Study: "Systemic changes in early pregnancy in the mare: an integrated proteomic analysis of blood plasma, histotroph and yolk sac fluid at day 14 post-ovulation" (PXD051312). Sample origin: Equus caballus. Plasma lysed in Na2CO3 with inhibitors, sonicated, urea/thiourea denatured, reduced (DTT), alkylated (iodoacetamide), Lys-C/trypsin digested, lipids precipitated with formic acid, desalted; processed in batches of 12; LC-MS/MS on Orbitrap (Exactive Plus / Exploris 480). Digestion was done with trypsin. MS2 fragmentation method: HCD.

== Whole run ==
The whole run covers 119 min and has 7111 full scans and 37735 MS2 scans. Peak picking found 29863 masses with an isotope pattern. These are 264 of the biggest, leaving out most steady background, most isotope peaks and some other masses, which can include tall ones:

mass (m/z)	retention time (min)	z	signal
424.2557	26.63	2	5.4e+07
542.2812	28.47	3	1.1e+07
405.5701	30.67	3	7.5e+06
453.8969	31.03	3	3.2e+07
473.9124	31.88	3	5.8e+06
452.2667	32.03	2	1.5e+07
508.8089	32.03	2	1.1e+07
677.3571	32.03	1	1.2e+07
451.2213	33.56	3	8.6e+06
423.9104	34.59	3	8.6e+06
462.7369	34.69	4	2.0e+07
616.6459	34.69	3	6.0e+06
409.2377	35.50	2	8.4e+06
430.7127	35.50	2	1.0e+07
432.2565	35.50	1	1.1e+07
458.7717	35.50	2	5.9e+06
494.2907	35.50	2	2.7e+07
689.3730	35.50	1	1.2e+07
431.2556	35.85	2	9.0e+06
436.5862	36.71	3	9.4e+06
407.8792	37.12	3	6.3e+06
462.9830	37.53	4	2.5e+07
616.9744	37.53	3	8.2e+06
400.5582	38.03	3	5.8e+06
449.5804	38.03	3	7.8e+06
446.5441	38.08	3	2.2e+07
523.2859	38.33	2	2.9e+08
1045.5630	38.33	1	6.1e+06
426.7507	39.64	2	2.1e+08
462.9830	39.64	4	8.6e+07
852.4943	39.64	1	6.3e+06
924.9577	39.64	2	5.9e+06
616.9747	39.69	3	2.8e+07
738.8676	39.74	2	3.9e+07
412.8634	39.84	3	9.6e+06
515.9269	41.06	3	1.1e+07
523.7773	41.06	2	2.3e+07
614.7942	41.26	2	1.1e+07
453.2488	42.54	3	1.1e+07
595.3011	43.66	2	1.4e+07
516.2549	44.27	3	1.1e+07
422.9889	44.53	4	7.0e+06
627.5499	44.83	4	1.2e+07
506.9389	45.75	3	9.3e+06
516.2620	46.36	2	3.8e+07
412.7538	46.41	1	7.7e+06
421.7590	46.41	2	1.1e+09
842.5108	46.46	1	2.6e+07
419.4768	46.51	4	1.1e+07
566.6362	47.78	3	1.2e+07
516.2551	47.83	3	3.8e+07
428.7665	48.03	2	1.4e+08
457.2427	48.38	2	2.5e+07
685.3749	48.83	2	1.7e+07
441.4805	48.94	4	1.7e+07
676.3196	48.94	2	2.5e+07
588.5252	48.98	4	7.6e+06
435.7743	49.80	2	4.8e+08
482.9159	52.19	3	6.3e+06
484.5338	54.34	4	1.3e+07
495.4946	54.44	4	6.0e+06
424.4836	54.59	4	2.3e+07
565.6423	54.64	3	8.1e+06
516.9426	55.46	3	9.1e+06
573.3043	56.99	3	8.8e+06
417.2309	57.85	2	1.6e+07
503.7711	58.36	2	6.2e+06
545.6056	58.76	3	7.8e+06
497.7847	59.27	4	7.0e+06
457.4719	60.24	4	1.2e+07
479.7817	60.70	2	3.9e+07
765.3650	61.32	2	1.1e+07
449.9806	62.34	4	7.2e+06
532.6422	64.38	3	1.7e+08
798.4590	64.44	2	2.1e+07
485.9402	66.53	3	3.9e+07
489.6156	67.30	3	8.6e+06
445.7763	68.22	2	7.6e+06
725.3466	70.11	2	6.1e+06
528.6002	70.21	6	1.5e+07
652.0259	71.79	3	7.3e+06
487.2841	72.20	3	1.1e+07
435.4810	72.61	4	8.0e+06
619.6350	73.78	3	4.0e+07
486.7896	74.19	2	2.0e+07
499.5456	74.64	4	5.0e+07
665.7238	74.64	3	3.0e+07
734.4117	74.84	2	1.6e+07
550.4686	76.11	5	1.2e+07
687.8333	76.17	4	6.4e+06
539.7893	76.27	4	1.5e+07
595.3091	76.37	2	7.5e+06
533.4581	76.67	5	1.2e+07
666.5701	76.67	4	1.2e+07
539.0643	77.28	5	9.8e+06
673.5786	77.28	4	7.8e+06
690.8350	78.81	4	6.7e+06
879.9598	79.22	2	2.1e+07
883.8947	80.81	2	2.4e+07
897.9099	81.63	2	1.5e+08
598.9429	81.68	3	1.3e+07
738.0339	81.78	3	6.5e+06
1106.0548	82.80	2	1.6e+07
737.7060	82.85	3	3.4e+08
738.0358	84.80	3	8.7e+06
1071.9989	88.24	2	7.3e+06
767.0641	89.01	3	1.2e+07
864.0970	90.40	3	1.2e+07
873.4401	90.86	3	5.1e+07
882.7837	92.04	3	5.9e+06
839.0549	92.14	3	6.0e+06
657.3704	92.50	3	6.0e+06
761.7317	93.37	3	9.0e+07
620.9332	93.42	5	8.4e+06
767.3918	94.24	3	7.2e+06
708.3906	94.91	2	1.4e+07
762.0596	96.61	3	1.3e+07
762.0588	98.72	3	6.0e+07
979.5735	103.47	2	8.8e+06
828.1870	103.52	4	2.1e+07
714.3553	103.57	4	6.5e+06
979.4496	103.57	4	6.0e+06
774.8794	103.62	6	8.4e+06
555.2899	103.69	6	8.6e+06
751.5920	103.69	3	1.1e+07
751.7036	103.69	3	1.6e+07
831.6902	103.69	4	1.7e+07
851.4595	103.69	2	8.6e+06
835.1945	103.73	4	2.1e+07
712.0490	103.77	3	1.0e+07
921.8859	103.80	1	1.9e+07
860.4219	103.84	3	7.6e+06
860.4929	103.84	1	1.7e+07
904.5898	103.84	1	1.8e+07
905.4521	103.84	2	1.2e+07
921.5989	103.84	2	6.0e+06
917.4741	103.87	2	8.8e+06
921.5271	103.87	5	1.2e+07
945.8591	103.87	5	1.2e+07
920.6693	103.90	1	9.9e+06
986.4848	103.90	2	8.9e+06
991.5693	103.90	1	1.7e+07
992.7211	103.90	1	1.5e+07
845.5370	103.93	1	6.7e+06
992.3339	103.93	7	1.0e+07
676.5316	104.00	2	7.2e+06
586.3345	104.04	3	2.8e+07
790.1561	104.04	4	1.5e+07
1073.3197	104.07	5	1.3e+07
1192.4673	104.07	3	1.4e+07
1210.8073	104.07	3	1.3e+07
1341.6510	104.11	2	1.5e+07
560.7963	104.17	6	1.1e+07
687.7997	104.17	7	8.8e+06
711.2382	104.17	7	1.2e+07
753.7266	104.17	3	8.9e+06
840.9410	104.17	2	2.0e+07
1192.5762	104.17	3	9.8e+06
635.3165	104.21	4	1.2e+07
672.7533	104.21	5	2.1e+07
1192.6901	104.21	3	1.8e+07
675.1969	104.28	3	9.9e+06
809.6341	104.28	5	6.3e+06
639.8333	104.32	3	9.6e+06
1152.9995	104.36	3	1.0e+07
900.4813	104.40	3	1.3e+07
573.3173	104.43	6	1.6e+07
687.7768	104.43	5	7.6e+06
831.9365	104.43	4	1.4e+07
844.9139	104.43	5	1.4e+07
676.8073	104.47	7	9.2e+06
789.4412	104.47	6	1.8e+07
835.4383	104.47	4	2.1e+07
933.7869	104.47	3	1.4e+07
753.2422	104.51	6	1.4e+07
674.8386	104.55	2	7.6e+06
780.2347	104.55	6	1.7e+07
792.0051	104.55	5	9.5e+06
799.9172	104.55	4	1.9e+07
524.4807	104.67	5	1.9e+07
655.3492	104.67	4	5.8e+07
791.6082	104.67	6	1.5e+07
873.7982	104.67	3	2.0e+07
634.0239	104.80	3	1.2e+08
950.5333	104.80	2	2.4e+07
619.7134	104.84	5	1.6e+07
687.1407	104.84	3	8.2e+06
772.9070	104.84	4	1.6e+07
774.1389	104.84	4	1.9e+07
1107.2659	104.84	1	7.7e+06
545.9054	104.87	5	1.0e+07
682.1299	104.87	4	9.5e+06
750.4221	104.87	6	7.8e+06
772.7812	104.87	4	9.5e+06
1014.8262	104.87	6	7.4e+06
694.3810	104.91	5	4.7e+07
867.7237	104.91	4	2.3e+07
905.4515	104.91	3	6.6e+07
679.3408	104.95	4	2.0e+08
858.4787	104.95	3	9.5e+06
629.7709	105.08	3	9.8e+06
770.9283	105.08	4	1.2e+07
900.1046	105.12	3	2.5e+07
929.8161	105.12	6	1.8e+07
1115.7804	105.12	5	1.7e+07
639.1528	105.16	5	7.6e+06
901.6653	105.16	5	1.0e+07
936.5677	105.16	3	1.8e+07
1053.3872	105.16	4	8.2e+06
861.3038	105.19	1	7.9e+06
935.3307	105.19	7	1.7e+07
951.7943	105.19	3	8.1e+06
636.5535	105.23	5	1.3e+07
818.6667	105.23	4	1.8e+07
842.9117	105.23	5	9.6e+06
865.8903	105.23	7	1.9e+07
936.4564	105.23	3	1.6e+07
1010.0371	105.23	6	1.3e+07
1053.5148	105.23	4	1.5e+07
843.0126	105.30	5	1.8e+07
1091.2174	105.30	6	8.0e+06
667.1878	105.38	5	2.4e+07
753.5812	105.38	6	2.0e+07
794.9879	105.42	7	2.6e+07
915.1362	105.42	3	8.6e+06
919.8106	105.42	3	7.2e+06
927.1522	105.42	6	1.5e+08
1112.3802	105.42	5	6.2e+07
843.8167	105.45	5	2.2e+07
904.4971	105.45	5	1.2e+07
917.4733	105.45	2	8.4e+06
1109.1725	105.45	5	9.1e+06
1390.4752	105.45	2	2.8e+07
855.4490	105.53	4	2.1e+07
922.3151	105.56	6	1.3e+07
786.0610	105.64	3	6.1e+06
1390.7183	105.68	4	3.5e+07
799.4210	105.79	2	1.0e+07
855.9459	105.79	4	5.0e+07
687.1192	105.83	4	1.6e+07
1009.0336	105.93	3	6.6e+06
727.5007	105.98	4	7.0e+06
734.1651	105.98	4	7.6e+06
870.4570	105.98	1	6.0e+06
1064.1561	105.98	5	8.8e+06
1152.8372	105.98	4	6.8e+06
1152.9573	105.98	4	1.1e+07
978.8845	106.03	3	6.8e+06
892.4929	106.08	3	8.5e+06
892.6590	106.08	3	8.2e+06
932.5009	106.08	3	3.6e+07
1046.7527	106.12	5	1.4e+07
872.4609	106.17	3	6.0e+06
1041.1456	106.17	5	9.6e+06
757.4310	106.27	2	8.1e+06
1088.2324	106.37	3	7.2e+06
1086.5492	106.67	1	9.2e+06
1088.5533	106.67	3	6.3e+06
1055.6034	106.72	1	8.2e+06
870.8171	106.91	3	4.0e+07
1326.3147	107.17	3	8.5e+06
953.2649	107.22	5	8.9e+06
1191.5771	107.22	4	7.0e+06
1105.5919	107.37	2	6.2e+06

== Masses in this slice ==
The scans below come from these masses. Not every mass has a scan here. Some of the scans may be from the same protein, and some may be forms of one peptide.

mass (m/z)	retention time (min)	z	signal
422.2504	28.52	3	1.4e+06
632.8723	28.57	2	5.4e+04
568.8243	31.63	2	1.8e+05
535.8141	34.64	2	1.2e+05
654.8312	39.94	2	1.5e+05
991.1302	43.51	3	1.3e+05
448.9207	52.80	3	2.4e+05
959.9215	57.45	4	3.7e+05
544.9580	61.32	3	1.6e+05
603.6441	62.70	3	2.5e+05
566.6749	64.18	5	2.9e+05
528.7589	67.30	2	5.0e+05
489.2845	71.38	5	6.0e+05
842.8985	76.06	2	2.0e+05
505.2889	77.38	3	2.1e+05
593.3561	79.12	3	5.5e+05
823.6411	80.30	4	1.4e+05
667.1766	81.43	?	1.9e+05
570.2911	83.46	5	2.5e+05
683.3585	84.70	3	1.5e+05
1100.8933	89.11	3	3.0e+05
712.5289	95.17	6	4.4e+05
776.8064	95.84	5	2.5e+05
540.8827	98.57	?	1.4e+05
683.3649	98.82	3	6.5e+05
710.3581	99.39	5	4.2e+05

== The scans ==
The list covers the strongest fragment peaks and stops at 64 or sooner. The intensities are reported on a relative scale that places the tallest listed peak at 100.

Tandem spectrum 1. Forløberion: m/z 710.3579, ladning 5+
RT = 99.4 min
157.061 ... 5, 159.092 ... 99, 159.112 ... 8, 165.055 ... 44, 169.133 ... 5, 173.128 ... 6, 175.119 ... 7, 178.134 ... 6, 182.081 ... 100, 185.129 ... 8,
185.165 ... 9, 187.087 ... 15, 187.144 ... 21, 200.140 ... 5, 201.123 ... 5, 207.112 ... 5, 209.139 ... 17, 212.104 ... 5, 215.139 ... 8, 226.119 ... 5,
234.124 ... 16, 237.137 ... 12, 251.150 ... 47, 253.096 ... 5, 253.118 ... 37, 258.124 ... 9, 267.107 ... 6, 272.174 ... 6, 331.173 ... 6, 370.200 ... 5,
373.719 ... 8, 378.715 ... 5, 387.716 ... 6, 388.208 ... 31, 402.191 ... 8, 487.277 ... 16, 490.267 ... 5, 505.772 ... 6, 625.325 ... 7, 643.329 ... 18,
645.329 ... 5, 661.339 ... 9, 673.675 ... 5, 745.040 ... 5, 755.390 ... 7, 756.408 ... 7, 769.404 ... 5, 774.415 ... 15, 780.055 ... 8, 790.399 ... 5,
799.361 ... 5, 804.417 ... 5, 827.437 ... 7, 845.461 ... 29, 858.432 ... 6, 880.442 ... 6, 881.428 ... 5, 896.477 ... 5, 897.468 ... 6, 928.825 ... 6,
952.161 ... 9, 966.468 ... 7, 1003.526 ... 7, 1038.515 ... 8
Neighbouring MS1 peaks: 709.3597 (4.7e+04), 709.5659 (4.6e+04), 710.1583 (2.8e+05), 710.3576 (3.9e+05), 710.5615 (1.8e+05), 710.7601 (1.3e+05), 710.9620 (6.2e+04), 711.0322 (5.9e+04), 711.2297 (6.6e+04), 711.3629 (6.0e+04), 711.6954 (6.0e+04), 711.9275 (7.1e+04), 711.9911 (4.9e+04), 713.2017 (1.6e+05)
Assignment: LHHVSSLAWLDEHTLVTTSHDASVKEWTIAY picked at isotope +1, 0.90
Marked peaks:
  159.092 immonium W
  173.128 internal-SL-CO
  182.081 y1
  185.129 internal-LA
  187.144 internal-TL-CO
  201.123 internal-SL
  215.139 internal-TL
  251.150 b2
  253.118 y2
  258.124 internal-AW
  267.107 internal-EH
  331.173 b6^2
  370.200 b3-H2O
  378.715 b7-H2O^2
  387.716 b7^2
  388.208 b3
  487.277 b4
  643.329 b6-H2O
  661.339 b6
  756.408 b7-H2O
  774.415 b7
  845.461 b8

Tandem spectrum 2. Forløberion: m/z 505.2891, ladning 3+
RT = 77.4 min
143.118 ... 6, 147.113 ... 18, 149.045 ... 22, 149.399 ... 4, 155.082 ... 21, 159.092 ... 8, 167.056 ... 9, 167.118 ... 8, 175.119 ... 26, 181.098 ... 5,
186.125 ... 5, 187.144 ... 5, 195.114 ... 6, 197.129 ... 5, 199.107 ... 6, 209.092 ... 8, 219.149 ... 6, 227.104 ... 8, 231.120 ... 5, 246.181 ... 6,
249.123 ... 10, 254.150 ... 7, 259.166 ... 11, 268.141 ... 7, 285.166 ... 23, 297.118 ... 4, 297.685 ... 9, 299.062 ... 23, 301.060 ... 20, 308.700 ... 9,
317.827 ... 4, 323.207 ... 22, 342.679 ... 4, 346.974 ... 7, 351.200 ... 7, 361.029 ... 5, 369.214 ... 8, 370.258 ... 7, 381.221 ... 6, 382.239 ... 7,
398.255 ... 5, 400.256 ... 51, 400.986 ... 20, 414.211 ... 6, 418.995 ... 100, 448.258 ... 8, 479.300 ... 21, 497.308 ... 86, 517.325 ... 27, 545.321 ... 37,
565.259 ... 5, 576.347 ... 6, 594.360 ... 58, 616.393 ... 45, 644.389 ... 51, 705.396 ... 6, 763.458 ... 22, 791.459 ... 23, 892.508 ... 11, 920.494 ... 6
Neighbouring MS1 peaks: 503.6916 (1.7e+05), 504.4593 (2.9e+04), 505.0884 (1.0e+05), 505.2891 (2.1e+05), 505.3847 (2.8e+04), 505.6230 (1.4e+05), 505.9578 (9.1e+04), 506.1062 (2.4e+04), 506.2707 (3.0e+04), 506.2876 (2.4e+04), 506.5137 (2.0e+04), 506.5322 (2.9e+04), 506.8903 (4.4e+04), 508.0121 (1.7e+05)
Assignment: AGRIFVFEPPPGVK, 0.99
Marked peaks:
  147.113 y1
  155.082 internal-PG
  167.118 internal-PP-CO
  195.114 internal-PP
  199.107 internal-EP-CO
  209.092 internal-EP-H2O
  227.104 internal-EP
  246.181 y2
  254.150 internal-PGV
  268.141 b3-NH3
  285.166 b3
  297.685 y6^2
  351.200 internal-PPGV
  370.258 a4
  381.221 b4-NH3
  398.255 b4
  400.256 y4
  448.258 internal-PPPGV
  497.308 y5
  517.325 a5
  545.321 b5
  594.360 y6
  616.393 a6
  644.389 b6
  705.396 y7-H2O
  763.458 a7
  791.459 b7
  892.508 a8
  920.494 b8

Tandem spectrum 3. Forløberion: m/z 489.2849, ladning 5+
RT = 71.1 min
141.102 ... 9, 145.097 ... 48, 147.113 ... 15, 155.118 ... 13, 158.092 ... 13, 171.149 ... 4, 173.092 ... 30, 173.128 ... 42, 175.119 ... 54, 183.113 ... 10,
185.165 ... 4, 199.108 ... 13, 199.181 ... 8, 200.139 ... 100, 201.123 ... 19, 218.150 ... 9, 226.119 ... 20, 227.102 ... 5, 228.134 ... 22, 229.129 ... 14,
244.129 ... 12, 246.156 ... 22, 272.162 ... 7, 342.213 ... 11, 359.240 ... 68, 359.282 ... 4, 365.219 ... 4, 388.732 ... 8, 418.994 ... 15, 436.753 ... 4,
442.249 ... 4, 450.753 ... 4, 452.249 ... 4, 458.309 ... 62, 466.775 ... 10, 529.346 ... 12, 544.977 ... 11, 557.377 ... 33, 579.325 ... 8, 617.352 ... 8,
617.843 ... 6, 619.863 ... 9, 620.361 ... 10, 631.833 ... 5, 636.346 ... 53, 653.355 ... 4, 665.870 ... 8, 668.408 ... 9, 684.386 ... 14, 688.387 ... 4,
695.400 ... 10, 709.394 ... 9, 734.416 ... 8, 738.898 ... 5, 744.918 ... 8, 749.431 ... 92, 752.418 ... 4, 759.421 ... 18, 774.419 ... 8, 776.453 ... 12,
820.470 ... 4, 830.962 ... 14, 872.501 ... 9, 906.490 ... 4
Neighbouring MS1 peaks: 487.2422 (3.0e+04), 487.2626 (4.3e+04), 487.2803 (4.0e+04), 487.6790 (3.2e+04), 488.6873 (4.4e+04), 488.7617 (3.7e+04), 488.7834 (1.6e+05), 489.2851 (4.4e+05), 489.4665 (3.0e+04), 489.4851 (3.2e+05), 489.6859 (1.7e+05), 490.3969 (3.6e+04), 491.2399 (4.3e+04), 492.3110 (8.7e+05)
Assignment: TAAAGHRLQAEKELLAPQVVLAR, 0.99
Marked peaks:
  145.097 a2
  158.092 y1-NH3
  173.092 b2
  175.119 y1
  226.119 b3-H2O
  229.129 y2-NH3
  244.129 b3
  246.156 y2
  342.213 y3-NH3
  359.240 y3
  458.309 y4
  557.377 y5
  617.843 b12^2
  668.408 y6-NH3
  738.898 b14^2
  830.962 b16^2
  906.490 b9

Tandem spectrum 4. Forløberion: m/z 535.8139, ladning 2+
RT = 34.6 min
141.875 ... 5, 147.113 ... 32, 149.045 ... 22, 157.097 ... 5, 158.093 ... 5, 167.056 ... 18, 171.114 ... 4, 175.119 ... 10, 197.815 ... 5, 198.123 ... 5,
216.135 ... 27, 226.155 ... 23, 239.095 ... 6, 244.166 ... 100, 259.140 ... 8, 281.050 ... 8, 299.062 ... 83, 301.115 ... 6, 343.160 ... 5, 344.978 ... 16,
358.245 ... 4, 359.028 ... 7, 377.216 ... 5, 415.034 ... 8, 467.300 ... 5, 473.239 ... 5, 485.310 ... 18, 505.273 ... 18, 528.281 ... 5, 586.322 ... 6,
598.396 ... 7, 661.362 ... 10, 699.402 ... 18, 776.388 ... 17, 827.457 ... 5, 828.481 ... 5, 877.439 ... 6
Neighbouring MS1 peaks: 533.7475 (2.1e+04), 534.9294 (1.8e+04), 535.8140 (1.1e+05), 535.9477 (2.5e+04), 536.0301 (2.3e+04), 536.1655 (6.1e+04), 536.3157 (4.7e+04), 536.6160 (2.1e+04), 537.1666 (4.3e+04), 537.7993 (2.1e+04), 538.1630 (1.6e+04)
Assignment: GVSKIIGGDPK, 0.99
Marked peaks:
  147.113 y1
  157.097 b2
  171.114 internal-IG
  216.135 a3
  226.155 y2-H2O
  244.166 y2
  343.160 internal-IGGD
  467.300 b5-H2O
  473.239 y5
  485.310 b5
  586.322 y6
  598.396 b6
  699.402 y7
  827.457 b9

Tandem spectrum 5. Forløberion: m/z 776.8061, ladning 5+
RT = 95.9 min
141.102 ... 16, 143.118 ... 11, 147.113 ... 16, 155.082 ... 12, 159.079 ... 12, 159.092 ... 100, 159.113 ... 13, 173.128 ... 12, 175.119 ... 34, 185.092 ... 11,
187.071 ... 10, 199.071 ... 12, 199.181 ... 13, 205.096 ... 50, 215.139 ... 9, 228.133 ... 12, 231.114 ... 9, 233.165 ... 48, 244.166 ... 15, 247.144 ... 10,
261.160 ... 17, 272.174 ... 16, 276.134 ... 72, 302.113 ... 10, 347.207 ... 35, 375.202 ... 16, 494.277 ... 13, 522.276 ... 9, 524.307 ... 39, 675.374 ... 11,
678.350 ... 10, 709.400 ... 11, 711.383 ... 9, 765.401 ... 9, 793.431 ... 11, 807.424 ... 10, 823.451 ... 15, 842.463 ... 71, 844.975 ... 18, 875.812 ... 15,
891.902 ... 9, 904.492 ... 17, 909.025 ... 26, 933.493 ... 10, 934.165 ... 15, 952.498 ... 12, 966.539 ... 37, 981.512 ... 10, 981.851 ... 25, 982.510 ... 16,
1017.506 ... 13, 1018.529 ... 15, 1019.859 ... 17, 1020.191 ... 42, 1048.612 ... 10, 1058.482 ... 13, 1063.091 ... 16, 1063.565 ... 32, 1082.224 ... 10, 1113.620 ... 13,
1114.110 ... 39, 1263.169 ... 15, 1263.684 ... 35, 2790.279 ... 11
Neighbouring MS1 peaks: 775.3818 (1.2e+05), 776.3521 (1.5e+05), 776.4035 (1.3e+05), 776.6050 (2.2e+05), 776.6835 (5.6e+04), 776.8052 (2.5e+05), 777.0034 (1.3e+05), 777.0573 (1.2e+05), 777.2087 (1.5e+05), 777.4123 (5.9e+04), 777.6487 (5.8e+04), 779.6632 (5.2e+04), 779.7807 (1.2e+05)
Assignment: FGAVFLWDSGSSVGEITGHNKIINSVDIKQSRPYR picked at isotope +2, 0.65 / FGAVFLWDSGSSVGEITGHN(deam)KIINSVDIKQSRPYR picked at isotope +1, 0.35
The extra dalton could be deamidation or an isotope peak.
Marked peaks for the leading candidate:
  159.092 immonium W
  175.119 y1
  187.071 internal-GE
  205.096 b2
  215.139 internal-IT
  228.133 internal-IN
  233.165 internal-FL-CO
  247.144 internal-VF
  261.160 internal-FL
  276.134 b3
  302.113 internal-WD
  347.207 a4
  375.202 b4
  494.277 a5
  522.276 b5
  524.307 y8^2
  823.451 y21^3
  842.463 y22^3
  844.975 y14^2
  904.492 y24^3
  909.025 y15^2
  933.493 y25^3
  952.498 y26^3
  981.512 y27^3
  981.851 y27^3 isotope
  1019.859 y28^3
  1020.191 y28^3 isotope
  1063.091 y18^2
  1113.620 y19^2
  1263.169 y22^2

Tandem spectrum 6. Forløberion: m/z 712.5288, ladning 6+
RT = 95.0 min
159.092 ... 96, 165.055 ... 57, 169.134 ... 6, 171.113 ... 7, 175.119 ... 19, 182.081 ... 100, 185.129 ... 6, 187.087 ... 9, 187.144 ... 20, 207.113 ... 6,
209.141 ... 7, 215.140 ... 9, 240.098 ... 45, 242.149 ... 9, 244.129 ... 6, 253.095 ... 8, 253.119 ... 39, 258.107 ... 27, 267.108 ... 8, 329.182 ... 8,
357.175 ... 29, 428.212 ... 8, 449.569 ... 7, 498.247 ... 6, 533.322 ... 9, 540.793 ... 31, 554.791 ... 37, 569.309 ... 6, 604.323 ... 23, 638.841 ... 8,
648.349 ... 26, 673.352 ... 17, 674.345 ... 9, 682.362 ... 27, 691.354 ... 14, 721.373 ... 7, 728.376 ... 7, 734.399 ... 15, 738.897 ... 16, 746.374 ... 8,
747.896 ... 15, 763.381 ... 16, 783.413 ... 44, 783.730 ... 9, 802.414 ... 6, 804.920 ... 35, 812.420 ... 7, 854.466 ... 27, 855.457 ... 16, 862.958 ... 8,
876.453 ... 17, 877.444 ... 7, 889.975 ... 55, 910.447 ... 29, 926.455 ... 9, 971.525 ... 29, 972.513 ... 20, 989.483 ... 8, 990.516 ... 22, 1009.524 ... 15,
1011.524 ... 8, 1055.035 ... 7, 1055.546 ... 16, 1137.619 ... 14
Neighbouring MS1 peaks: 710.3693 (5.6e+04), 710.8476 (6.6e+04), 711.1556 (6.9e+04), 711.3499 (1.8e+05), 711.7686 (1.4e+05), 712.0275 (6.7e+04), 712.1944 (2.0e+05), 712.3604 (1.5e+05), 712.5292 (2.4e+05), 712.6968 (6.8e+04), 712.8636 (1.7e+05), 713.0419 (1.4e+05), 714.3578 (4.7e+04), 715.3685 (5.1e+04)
Assignment: IQDAHRLHHVSSLAWLDEHTLVTTSHDASVKEWTIAY picked at isotope +3, 0.90
Marked peaks:
  159.092 immonium W
  182.081 y1
  185.129 internal-LA
  187.144 internal-TL-CO
  215.140 internal-TL
  242.149 b2
  253.095 internal-HD
  253.119 y2
  267.108 internal-EH
  329.182 a3
  357.175 b3
  428.212 b4
  554.791 b9^2
  604.323 b10^2
  638.841 b11-H2O^2
  682.362 b12-H2O^2
  691.354 b12^2
  721.373 b6
  738.897 b13-H2O^2
  747.896 b13^2
  763.381 y20^3
  783.413 b14^2
  876.453 b15^2
  971.525 b8
  990.516 b17^2
  1009.524 y8
  1011.524 y18^2
  1055.035 b18^2

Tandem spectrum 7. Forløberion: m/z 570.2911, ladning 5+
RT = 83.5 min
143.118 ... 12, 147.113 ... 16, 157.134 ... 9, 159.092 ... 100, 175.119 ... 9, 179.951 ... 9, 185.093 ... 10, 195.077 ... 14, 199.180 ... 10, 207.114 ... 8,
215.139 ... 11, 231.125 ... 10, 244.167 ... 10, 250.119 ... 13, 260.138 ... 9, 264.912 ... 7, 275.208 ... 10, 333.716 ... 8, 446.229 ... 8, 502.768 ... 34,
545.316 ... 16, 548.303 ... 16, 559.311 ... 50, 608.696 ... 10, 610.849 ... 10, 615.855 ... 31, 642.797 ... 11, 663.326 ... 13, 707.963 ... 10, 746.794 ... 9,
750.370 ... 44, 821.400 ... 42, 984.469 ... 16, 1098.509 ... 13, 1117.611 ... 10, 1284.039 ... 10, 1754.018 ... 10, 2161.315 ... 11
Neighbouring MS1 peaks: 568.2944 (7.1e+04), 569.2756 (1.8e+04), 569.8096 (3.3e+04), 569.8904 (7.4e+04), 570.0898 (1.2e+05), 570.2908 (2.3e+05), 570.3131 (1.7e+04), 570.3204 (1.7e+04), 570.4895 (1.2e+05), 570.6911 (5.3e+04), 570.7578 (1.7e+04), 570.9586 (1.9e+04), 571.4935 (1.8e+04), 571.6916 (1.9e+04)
Assignment: not identified

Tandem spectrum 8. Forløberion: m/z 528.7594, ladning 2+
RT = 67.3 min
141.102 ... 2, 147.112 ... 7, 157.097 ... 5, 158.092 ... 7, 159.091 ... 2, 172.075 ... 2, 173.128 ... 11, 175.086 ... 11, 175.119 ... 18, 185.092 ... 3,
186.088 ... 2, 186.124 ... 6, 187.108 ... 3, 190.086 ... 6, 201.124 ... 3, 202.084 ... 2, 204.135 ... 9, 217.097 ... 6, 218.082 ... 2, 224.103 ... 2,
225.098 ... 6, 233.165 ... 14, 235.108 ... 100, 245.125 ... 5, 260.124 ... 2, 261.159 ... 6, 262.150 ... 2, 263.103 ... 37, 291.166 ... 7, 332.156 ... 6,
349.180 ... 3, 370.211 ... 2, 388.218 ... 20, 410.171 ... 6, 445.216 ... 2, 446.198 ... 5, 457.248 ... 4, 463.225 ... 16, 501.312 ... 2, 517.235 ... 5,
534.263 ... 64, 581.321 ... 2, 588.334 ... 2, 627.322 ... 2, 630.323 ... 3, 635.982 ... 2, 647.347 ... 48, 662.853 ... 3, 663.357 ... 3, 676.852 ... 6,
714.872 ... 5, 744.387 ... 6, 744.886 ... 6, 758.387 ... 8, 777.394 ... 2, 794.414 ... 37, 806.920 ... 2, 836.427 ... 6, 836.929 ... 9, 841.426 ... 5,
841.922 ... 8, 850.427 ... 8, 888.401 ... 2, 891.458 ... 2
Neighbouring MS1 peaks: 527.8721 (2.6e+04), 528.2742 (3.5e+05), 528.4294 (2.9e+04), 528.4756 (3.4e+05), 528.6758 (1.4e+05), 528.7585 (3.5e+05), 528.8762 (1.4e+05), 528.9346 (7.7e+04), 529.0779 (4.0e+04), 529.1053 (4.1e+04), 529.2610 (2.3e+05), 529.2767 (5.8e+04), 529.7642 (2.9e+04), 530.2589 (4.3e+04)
Assignment: DFFLANSSR, 0.99
Marked peaks:
  158.092 y1-NH3
  175.119 y1
  186.088 internal-AN
  202.084 internal-NS
  233.165 internal-FL-CO
  235.108 a2
  245.125 y2-NH3
  261.159 internal-FL
  262.150 y2
  263.103 b2
  332.156 y3-NH3
  349.180 y3
  410.171 b3
  445.216 y4-H2O
  446.198 y4-NH3
  463.225 y4
  517.235 y5-NH3
  534.263 y5
  630.323 y6-NH3
  647.347 y6
  777.394 y7-NH3
  794.414 y7

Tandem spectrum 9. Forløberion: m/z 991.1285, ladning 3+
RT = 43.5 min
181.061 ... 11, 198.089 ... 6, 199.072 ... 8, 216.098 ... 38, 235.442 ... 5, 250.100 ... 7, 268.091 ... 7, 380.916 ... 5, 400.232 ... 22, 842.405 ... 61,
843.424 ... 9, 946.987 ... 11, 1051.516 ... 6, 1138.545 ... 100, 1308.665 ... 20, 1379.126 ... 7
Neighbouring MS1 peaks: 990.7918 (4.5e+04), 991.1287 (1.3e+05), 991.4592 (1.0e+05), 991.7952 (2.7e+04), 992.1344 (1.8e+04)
Assignment: SQSSDTEQQSPTSGGGKGIPAQPSEEGPAR picked at isotope +1, 0.60 / none of these, 0.40
Marked peaks:
  198.089 b2-H2O
  199.072 b2-NH3
  216.098 b2
  400.232 y4
  842.405 y8
  946.987 y20^2
  1138.545 y11
  1308.665 y13

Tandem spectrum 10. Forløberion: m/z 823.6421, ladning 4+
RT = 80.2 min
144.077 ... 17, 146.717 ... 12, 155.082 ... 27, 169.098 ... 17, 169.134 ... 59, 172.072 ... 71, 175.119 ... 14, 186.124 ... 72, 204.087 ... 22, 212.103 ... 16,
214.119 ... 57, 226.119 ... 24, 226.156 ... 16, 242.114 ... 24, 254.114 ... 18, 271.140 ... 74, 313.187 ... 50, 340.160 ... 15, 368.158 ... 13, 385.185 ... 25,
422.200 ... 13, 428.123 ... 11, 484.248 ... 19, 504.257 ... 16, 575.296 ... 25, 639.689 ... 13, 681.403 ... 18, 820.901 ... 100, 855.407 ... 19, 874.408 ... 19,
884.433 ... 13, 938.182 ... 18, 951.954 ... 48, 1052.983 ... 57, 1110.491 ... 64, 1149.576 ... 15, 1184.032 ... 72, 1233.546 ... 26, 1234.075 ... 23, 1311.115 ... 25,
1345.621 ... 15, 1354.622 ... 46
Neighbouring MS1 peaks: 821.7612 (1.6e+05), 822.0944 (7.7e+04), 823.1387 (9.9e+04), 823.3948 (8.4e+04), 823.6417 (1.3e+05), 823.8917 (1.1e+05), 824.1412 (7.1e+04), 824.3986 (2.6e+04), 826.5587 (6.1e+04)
Assignment: NGVNVVSGPVFDSDFDGRYDSSETLKQNSR picked at isotope +2, 0.90
Marked peaks:
  144.077 a2
  155.082 internal-GP
  172.072 b2
  175.119 y1
  186.124 internal-VN-CO
  214.119 internal-VN
  242.114 internal-SGP
  254.114 b3-NH3
  271.140 b3
  313.187 internal-VNV
  368.158 b4-NH3
  385.185 b4
  484.248 b5
  504.257 y4
  575.296 y10^2
  820.901 y14^2
  951.954 y16^2
  1052.983 y18^2
  1110.491 y19^2
  1149.576 y10
  1184.032 y20^2
  1233.546 y21^2
  1345.621 y24-NH3^2

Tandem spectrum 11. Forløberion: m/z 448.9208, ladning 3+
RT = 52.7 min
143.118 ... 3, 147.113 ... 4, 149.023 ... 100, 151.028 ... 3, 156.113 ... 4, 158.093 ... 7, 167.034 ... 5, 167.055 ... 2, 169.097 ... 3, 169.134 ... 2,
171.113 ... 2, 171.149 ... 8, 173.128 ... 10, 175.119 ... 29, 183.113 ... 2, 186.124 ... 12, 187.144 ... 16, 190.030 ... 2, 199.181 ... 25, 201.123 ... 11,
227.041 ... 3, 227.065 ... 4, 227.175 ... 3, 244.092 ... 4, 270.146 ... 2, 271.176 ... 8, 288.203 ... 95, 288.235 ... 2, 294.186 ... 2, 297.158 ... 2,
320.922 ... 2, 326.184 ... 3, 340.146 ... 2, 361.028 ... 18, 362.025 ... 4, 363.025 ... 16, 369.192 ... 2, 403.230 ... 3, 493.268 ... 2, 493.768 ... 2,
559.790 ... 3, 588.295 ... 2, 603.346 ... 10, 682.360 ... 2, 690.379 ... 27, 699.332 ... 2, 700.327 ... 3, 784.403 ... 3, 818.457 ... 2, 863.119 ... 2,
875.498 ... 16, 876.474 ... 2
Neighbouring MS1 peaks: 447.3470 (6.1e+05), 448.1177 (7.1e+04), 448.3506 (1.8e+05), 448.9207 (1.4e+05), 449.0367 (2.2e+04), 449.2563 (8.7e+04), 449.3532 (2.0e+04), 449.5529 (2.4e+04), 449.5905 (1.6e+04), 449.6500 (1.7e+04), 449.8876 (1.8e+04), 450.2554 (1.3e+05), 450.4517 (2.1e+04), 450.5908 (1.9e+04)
Assignment: LLDQGKSSLDIR, 0.99
Marked peaks:
  158.093 y1-NH3
  173.128 internal-SL-CO
  175.119 y1
  183.113 internal-SL-H2O
  186.124 internal-GK
  199.181 a2
  201.123 internal-SL
  227.175 b2
  244.092 internal-DQ
  271.176 y2-NH3
  288.203 y2
  403.230 y3
  493.768 y9-NH3^2
  559.790 y10^2
  603.346 y5
  690.379 y6
  875.498 y8

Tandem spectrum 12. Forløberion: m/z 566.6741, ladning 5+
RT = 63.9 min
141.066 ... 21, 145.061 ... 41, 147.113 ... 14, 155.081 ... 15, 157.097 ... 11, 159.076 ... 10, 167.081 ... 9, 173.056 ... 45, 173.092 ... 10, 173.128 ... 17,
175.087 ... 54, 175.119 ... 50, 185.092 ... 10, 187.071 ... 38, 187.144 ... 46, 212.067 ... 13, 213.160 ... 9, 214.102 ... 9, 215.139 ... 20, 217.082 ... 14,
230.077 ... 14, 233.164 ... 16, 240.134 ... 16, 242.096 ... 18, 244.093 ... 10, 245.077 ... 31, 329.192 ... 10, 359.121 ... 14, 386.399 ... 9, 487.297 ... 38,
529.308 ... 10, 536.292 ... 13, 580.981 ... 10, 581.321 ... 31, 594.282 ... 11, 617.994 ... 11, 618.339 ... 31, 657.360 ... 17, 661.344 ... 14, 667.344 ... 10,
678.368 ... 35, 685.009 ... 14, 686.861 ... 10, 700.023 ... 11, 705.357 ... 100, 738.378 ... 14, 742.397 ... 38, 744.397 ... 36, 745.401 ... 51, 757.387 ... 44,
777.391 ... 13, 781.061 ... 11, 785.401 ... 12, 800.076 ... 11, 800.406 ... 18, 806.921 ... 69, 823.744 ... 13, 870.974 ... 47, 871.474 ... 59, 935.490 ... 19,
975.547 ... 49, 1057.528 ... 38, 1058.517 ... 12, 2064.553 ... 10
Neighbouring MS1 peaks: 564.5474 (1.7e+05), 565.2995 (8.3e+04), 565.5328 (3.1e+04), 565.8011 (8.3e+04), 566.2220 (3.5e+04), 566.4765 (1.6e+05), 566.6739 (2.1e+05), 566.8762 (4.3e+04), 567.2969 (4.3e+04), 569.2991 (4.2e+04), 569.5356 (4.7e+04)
Assignment: DGGEAGAGVDEEKEQSHRPFLMLQAR picked at isotope +2, 0.99
Marked peaks:
  145.061 a2
  157.097 internal-GV
  159.076 internal-GE-CO
  173.056 b2
  175.119 y1
  187.071 internal-GE
  212.067 b3-H2O
  217.082 internal-DE-CO
  230.077 b3
  244.093 internal-GGE
  245.077 internal-DE
  359.121 b4
  487.297 y4
  580.981 y14^3
  581.321 y14^3 isotope
  618.339 y5
  678.368 y11^2
  705.357 y17^3
  738.378 y18^3
  742.397 y12^2
  757.387 y19^3
  781.061 y20^3
  800.076 y21^3
  800.406 y21^3 isotope
  806.921 y13^2
  823.744 y22^3
  870.974 y14^2
  871.474 y14^2 isotope
  935.490 y15^2
  975.547 y8
  1057.528 y17^2

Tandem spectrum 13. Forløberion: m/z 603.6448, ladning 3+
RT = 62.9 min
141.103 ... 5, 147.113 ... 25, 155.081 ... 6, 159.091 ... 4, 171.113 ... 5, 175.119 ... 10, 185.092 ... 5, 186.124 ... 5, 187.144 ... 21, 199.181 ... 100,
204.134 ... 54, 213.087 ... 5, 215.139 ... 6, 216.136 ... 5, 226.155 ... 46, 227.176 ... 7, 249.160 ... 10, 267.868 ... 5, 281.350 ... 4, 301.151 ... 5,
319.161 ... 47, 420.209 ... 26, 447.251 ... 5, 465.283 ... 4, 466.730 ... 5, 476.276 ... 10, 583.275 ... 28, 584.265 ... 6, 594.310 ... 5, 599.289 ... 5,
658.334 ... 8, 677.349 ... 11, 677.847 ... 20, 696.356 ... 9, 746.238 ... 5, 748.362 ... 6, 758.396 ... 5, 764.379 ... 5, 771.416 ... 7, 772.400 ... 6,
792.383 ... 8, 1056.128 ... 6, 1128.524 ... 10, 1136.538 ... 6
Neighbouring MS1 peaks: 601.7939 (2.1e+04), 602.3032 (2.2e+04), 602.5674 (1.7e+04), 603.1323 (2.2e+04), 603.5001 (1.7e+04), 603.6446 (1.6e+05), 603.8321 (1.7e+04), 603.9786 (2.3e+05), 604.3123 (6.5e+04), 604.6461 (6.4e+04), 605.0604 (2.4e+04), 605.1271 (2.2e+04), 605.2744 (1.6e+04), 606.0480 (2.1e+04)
Assignment: IIGGDPKGNNFLYTN(deam)GK, 0.99
Marked peaks:
  147.113 y1
  171.113 internal-IG
  185.092 internal-DP-CO
  186.124 y2-H2O
  199.181 a2
  204.134 y2
  213.087 internal-DP
  226.155 internal-PK
  227.176 b2
  301.151 y3-H2O
  319.161 y3
  420.209 y4
  583.275 y5
  658.334 internal-PKGNNF
  677.349 y12^2
  696.356 y6
  1128.524 y10

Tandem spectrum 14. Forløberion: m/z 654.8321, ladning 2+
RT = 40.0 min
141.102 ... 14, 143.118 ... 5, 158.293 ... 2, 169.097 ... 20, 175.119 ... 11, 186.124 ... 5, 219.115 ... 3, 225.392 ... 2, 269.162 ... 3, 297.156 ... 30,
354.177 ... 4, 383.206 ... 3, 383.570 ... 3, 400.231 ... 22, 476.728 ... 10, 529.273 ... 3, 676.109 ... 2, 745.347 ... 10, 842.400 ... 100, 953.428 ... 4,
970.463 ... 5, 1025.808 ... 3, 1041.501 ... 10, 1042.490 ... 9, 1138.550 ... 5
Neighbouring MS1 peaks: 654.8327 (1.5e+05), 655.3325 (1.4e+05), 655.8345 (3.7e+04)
Assignment: GIPAQPSEEGPAR, 0.99
Marked peaks:
  141.102 internal-PA-CO
  143.118 a2
  169.097 internal-PA
  175.119 y1
  297.156 internal-PAQ
  383.206 y4-NH3
  400.231 y4
  476.728 y9-H2O^2
  529.273 y5
  745.347 y7
  842.400 y8
  953.428 y9-NH3
  970.463 y9
  1041.501 y10
  1138.550 y11

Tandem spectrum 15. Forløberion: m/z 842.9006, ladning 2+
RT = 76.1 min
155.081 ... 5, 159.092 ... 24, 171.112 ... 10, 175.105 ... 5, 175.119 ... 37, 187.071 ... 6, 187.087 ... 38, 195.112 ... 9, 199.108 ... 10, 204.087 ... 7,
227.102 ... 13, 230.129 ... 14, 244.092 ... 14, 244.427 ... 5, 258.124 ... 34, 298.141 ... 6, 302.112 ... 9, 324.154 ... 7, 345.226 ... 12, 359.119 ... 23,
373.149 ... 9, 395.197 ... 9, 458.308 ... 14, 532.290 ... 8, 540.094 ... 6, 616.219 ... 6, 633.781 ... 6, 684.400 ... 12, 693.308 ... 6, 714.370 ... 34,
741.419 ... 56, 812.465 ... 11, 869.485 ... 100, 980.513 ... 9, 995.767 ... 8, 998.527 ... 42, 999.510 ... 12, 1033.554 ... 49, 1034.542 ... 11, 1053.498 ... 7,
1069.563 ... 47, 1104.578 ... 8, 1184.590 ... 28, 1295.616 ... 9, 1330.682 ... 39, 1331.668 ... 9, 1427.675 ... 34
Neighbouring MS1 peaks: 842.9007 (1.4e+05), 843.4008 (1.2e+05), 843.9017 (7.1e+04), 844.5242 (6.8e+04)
Assignment: AWDQDAEGAGPELGLR, 0.99
Marked peaks:
  155.081 internal-GP
  159.092 immonium W
  171.112 internal-LG
  175.119 y1
  187.071 internal-DA
  199.108 internal-PE-CO
  227.102 internal-PE
  230.129 a2
  244.092 internal-DQ
  258.124 b2
  302.112 internal-WD
  345.226 y3
  359.119 internal-DQD
  373.149 b3
  458.308 y4
  684.400 y6
  741.419 y7
  812.465 y8
  869.485 y9
  980.513 y10-H2O
  998.527 y10
  1069.563 y11
  1184.590 y12
  1295.616 y13-NH3
  1427.675 y14

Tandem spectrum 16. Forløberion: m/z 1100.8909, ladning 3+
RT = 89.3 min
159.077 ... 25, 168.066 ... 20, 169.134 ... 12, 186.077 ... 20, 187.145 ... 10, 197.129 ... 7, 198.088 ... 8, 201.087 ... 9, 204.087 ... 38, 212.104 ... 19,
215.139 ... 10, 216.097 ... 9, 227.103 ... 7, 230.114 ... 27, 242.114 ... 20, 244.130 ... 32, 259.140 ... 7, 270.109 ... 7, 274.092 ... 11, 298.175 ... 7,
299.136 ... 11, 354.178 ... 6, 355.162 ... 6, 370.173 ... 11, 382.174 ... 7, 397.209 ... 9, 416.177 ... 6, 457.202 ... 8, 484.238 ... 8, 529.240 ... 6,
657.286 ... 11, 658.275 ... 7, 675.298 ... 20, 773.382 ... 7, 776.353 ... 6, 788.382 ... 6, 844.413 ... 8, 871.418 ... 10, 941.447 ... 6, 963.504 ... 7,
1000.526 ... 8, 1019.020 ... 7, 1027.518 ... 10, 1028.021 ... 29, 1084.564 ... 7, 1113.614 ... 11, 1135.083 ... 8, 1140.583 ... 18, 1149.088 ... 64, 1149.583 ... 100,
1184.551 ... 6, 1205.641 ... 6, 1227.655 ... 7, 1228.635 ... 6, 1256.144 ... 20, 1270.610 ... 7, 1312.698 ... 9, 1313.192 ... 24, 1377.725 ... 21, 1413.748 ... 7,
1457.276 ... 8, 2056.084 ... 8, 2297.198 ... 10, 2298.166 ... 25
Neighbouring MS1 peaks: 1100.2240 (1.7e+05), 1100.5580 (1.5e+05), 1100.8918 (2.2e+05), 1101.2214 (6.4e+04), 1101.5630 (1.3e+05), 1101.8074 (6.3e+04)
Assignment: not identified

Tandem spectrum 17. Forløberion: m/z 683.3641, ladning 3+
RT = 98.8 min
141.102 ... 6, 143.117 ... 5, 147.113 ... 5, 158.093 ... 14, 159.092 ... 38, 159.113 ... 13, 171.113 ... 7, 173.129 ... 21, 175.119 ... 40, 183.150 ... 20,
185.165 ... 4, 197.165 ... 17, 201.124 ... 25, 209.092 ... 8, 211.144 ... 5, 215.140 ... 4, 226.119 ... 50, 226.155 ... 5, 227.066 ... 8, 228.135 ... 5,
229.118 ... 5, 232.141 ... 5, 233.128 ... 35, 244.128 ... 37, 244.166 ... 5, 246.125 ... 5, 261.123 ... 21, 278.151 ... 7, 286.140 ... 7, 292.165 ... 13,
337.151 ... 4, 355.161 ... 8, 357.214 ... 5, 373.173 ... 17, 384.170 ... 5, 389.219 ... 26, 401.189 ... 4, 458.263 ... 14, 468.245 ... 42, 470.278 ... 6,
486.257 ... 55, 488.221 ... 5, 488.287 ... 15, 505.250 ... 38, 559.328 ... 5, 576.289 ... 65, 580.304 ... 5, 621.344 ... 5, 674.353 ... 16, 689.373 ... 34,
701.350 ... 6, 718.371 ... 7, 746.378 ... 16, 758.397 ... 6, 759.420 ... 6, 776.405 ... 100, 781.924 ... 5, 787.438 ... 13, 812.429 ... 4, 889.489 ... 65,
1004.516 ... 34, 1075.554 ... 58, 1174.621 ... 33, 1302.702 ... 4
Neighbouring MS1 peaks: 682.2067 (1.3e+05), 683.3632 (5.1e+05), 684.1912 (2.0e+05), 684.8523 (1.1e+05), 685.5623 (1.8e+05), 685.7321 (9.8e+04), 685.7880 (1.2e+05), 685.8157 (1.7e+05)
Assignment: (ac)-SDKLPYKVADISLASWGR, 0.99
Marked peaks:
  143.117 internal-VA-CO
  158.093 y1-NH3
  159.092 immonium W
  171.113 internal-VA
  173.129 internal-IS-CO
  175.119 y1
  183.150 internal-LP-CO
  201.124 internal-IS
  211.144 internal-LP
  227.066 b2-H2O
  229.118 internal-DI
  232.141 y2
  233.128 internal-PY-CO
  244.128 internal-DK
  261.123 internal-PY
  286.140 internal-VAD
  292.165 internal-YK
  355.161 b3-H2O
  357.214 internal-DKL
  373.173 b3
  389.219 internal-PYK
  401.189 y3-NH3
  458.263 a4
  468.245 b4-H2O
  486.257 b4
  488.221 y4-NH3
  488.287 internal-PYKV
  505.250 y4
  559.328 internal-PYKVA
  576.289 y5
  580.304 b10^2
  674.353 internal-PYKVAD
  689.373 y6
  746.378 b6
  758.397 y7-H2O
  776.405 y7
  781.924 y14^2
  889.489 y8
  1004.516 y9
  1075.554 y10
  1174.621 y11

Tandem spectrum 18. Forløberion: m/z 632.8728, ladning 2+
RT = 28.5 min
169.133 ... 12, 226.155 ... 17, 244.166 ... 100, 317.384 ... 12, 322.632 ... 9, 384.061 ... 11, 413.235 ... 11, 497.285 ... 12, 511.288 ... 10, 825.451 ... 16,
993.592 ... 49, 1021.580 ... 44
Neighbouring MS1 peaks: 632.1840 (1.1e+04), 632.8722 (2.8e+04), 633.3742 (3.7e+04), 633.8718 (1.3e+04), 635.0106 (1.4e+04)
Assignment: KRPDVTQPVPK, 0.90
Marked peaks:
  226.155 y2-H2O
  244.166 y2
  413.235 b7^2
  497.285 b4
  511.288 b9^2
  825.451 b7
  1021.580 b9

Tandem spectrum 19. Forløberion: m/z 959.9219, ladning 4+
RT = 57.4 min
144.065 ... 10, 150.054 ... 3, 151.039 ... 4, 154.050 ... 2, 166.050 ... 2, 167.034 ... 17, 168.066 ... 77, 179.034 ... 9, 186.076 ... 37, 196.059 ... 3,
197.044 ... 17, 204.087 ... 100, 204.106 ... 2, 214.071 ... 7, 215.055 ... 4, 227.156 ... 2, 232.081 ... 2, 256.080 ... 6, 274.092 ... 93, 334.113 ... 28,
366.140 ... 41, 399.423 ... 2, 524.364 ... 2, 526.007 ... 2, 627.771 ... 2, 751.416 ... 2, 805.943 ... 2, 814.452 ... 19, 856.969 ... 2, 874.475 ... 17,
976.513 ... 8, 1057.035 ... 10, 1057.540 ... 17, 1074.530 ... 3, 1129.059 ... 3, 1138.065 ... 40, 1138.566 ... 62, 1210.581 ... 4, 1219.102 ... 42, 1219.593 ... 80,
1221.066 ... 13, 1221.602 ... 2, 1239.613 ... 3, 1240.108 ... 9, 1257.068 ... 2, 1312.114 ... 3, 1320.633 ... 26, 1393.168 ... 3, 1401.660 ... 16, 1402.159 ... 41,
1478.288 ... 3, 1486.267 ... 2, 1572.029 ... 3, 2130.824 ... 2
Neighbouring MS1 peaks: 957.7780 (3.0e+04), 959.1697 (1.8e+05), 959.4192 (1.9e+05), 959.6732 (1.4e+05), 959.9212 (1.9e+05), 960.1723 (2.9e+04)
Assignment: unknown

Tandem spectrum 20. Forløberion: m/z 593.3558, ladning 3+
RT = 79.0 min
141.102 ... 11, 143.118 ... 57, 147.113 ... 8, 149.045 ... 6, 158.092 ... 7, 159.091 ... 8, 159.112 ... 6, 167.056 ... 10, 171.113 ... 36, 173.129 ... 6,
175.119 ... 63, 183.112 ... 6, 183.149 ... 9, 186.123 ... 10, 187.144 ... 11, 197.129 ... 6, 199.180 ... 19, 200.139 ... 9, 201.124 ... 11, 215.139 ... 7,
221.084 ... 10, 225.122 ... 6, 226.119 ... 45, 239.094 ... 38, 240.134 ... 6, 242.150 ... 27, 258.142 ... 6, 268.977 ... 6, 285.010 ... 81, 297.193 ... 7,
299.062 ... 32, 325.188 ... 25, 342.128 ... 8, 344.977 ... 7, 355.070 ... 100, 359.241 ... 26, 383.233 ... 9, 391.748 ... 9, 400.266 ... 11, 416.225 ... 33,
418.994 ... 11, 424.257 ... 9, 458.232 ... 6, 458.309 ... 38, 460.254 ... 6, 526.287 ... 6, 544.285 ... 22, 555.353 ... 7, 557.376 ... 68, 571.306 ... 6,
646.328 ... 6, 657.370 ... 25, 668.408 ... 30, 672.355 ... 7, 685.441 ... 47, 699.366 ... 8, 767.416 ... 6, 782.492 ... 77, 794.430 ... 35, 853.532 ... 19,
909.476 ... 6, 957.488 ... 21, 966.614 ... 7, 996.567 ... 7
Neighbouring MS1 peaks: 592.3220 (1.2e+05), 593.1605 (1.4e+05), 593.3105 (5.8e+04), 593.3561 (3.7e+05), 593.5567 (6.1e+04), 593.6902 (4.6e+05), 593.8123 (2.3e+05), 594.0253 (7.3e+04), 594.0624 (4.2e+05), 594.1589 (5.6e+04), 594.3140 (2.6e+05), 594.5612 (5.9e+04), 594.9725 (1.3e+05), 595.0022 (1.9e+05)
Relative to scan 3, the neutral mass is about 664.34 Da lighter. The peaks in common include that scan's y1, y3, y4 and y5. Shifted by that mass: that scan's b9 to 242.150 (b2 here).
Assignment: LQAEKELLAPQVVLAR, 0.99
Marked peaks:
  158.092 y1-NH3
  175.119 y1
  225.122 b2-NH3
  242.150 b2
  325.188 internal-PQV
  359.241 y3
  383.233 y7-NH3^2
  391.748 y7^2
  424.257 internal-PQVV
  458.309 y4
  557.376 y5
  668.408 y6-NH3
  685.441 y6
  699.366 b6
  782.492 y7
  794.430 b7-H2O
  853.532 y8
  966.614 y9
  996.567 b9

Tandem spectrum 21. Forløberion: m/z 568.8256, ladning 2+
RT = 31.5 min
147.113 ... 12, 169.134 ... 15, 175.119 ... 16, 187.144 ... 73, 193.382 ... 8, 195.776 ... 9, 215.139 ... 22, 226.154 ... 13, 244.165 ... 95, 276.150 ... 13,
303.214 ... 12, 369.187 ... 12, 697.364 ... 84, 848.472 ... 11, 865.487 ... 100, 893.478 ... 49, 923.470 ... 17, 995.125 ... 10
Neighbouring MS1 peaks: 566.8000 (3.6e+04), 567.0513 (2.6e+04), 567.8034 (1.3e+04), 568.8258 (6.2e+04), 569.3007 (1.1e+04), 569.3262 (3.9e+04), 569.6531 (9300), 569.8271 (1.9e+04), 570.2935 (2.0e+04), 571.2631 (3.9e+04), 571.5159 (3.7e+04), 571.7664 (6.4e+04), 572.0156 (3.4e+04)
Against scan 18, this peptide measures about 128.09 Da lighter. Recurring here: scan 18's y2. Moved by the same mass: that scan's b4 to 369.187 (b3 here), b7 to 697.364 (b6 here), b9 to 893.478 (b8 here).
Assignment: RPDVTQPVPK, 0.85 / none of these, 0.15
Marked peaks:
  147.113 y1
  226.154 y2-H2O
  244.165 y2
  276.150 b5-H2O^2
  369.187 b3
  697.364 b6
  865.487 y8-H2O
  893.478 b8

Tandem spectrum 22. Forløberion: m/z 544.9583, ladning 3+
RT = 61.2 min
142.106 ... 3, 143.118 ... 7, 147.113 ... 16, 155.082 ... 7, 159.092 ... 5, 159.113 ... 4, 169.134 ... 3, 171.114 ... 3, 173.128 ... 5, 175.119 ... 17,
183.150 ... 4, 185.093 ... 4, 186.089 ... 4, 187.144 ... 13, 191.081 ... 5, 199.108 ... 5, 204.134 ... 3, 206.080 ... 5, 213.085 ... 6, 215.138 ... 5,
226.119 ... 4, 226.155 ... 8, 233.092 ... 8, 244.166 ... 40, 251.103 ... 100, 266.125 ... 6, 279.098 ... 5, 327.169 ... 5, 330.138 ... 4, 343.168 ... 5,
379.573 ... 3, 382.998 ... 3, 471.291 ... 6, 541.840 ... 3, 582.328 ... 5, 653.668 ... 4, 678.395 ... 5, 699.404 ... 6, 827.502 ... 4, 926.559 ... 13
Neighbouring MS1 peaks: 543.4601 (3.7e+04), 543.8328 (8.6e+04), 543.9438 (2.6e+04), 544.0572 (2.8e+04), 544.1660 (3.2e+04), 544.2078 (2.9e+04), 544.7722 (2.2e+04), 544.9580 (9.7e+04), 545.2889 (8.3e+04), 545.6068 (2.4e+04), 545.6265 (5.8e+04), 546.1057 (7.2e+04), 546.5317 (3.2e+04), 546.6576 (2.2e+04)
Assignment: DYSGQGVVKLDVQPK, 0.99
Marked peaks:
  147.113 y1
  186.089 internal-GQ
  226.119 internal-QP
  226.155 y2-H2O
  244.166 y2
  251.103 a2
  279.098 b2
  330.138 internal-SGQG
  471.291 y4
  541.840 y10^2
  699.404 y6
  827.502 y7
  926.559 y8

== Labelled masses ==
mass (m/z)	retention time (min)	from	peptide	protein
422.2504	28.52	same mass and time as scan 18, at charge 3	KRPDVTQPVPK	INHBA
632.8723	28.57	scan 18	KRPDVTQPVPK	INHBA
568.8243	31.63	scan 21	RPDVTQPVPK	INHBA
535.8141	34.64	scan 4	GVSKIIGGDPK	WDR1
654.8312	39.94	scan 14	GIPAQPSEEGPAR	EIF4B
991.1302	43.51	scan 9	SQSSDTEQQSPTSGGGKGIPAQPSEEGPAR picked at isotope +1 (uncertain)	EIF4B, if the peptide is right
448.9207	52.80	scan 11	LLDQGKSSLDIR	INHBA
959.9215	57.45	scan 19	unknown	-
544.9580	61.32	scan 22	DYSGQGVVKLDVQPK	WDR1
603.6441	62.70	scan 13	IIGGDPKGNNFLYTN(deam)GK	WDR1
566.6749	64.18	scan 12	DGGEAGAGVDEEKEQSHRPFLMLQAR picked at isotope +2	INHBA
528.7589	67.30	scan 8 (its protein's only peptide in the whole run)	DFFLANSSR	CAPN1 (rests on one peptide)
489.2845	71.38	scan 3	TAAAGHRLQAEKELLAPQVVLAR	MAN2B1
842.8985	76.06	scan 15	AWDQDAEGAGPELGLR	ALDH16A1
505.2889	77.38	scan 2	AGRIFVFEPPPGVK	DYNC1H1
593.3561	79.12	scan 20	LQAEKELLAPQVVLAR	MAN2B1
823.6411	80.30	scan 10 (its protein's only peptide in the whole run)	NGVNVVSGPVFDSDFDGRYDSSETLKQNSR picked at isotope +2	ENPP1 (rests on one peptide)
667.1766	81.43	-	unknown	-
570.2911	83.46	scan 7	unknown	-
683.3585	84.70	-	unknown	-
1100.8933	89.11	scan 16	unknown	-
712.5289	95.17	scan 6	IQDAHRLHHVSSLAWLDEHTLVTTSHDASVKEWTIAY picked at isotope +3	WDR1
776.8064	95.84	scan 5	FGAVFLWDSGSSVGEITGHNKIINSVDIKQSRPYR picked at isotope +2 (uncertain)	WDR1
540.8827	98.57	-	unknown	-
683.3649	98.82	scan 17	(ac)-SDKLPYKVADISLASWGR	Adenosylhomocysteinase (F6VIG9)
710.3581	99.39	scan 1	LHHVSSLAWLDEHTLVTTSHDASVKEWTIAY picked at isotope +1	WDR1

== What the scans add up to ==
- Scans 1, 4, 5, 6, 13 and 22: 6 peptides of WD repeat-containing protein 1 (WDR1, F6Z8W0). These scans cover residues 18-38, 127-161, 397-411 and 570-606 of its 606 residues.
- Scans 3 and 20: 2 peptides of Alpha-mannosidase (MAN2B1, A0A3Q2L4I6). These scans cover residues 849-871 of its 1012 residues.
- Scans 11, 12, 18 and 21: 4 peptides of Inhibin beta A chain (INHBA, P55102). These scans cover residues 70-80, 230-241 and 273-298 of its 426 residues.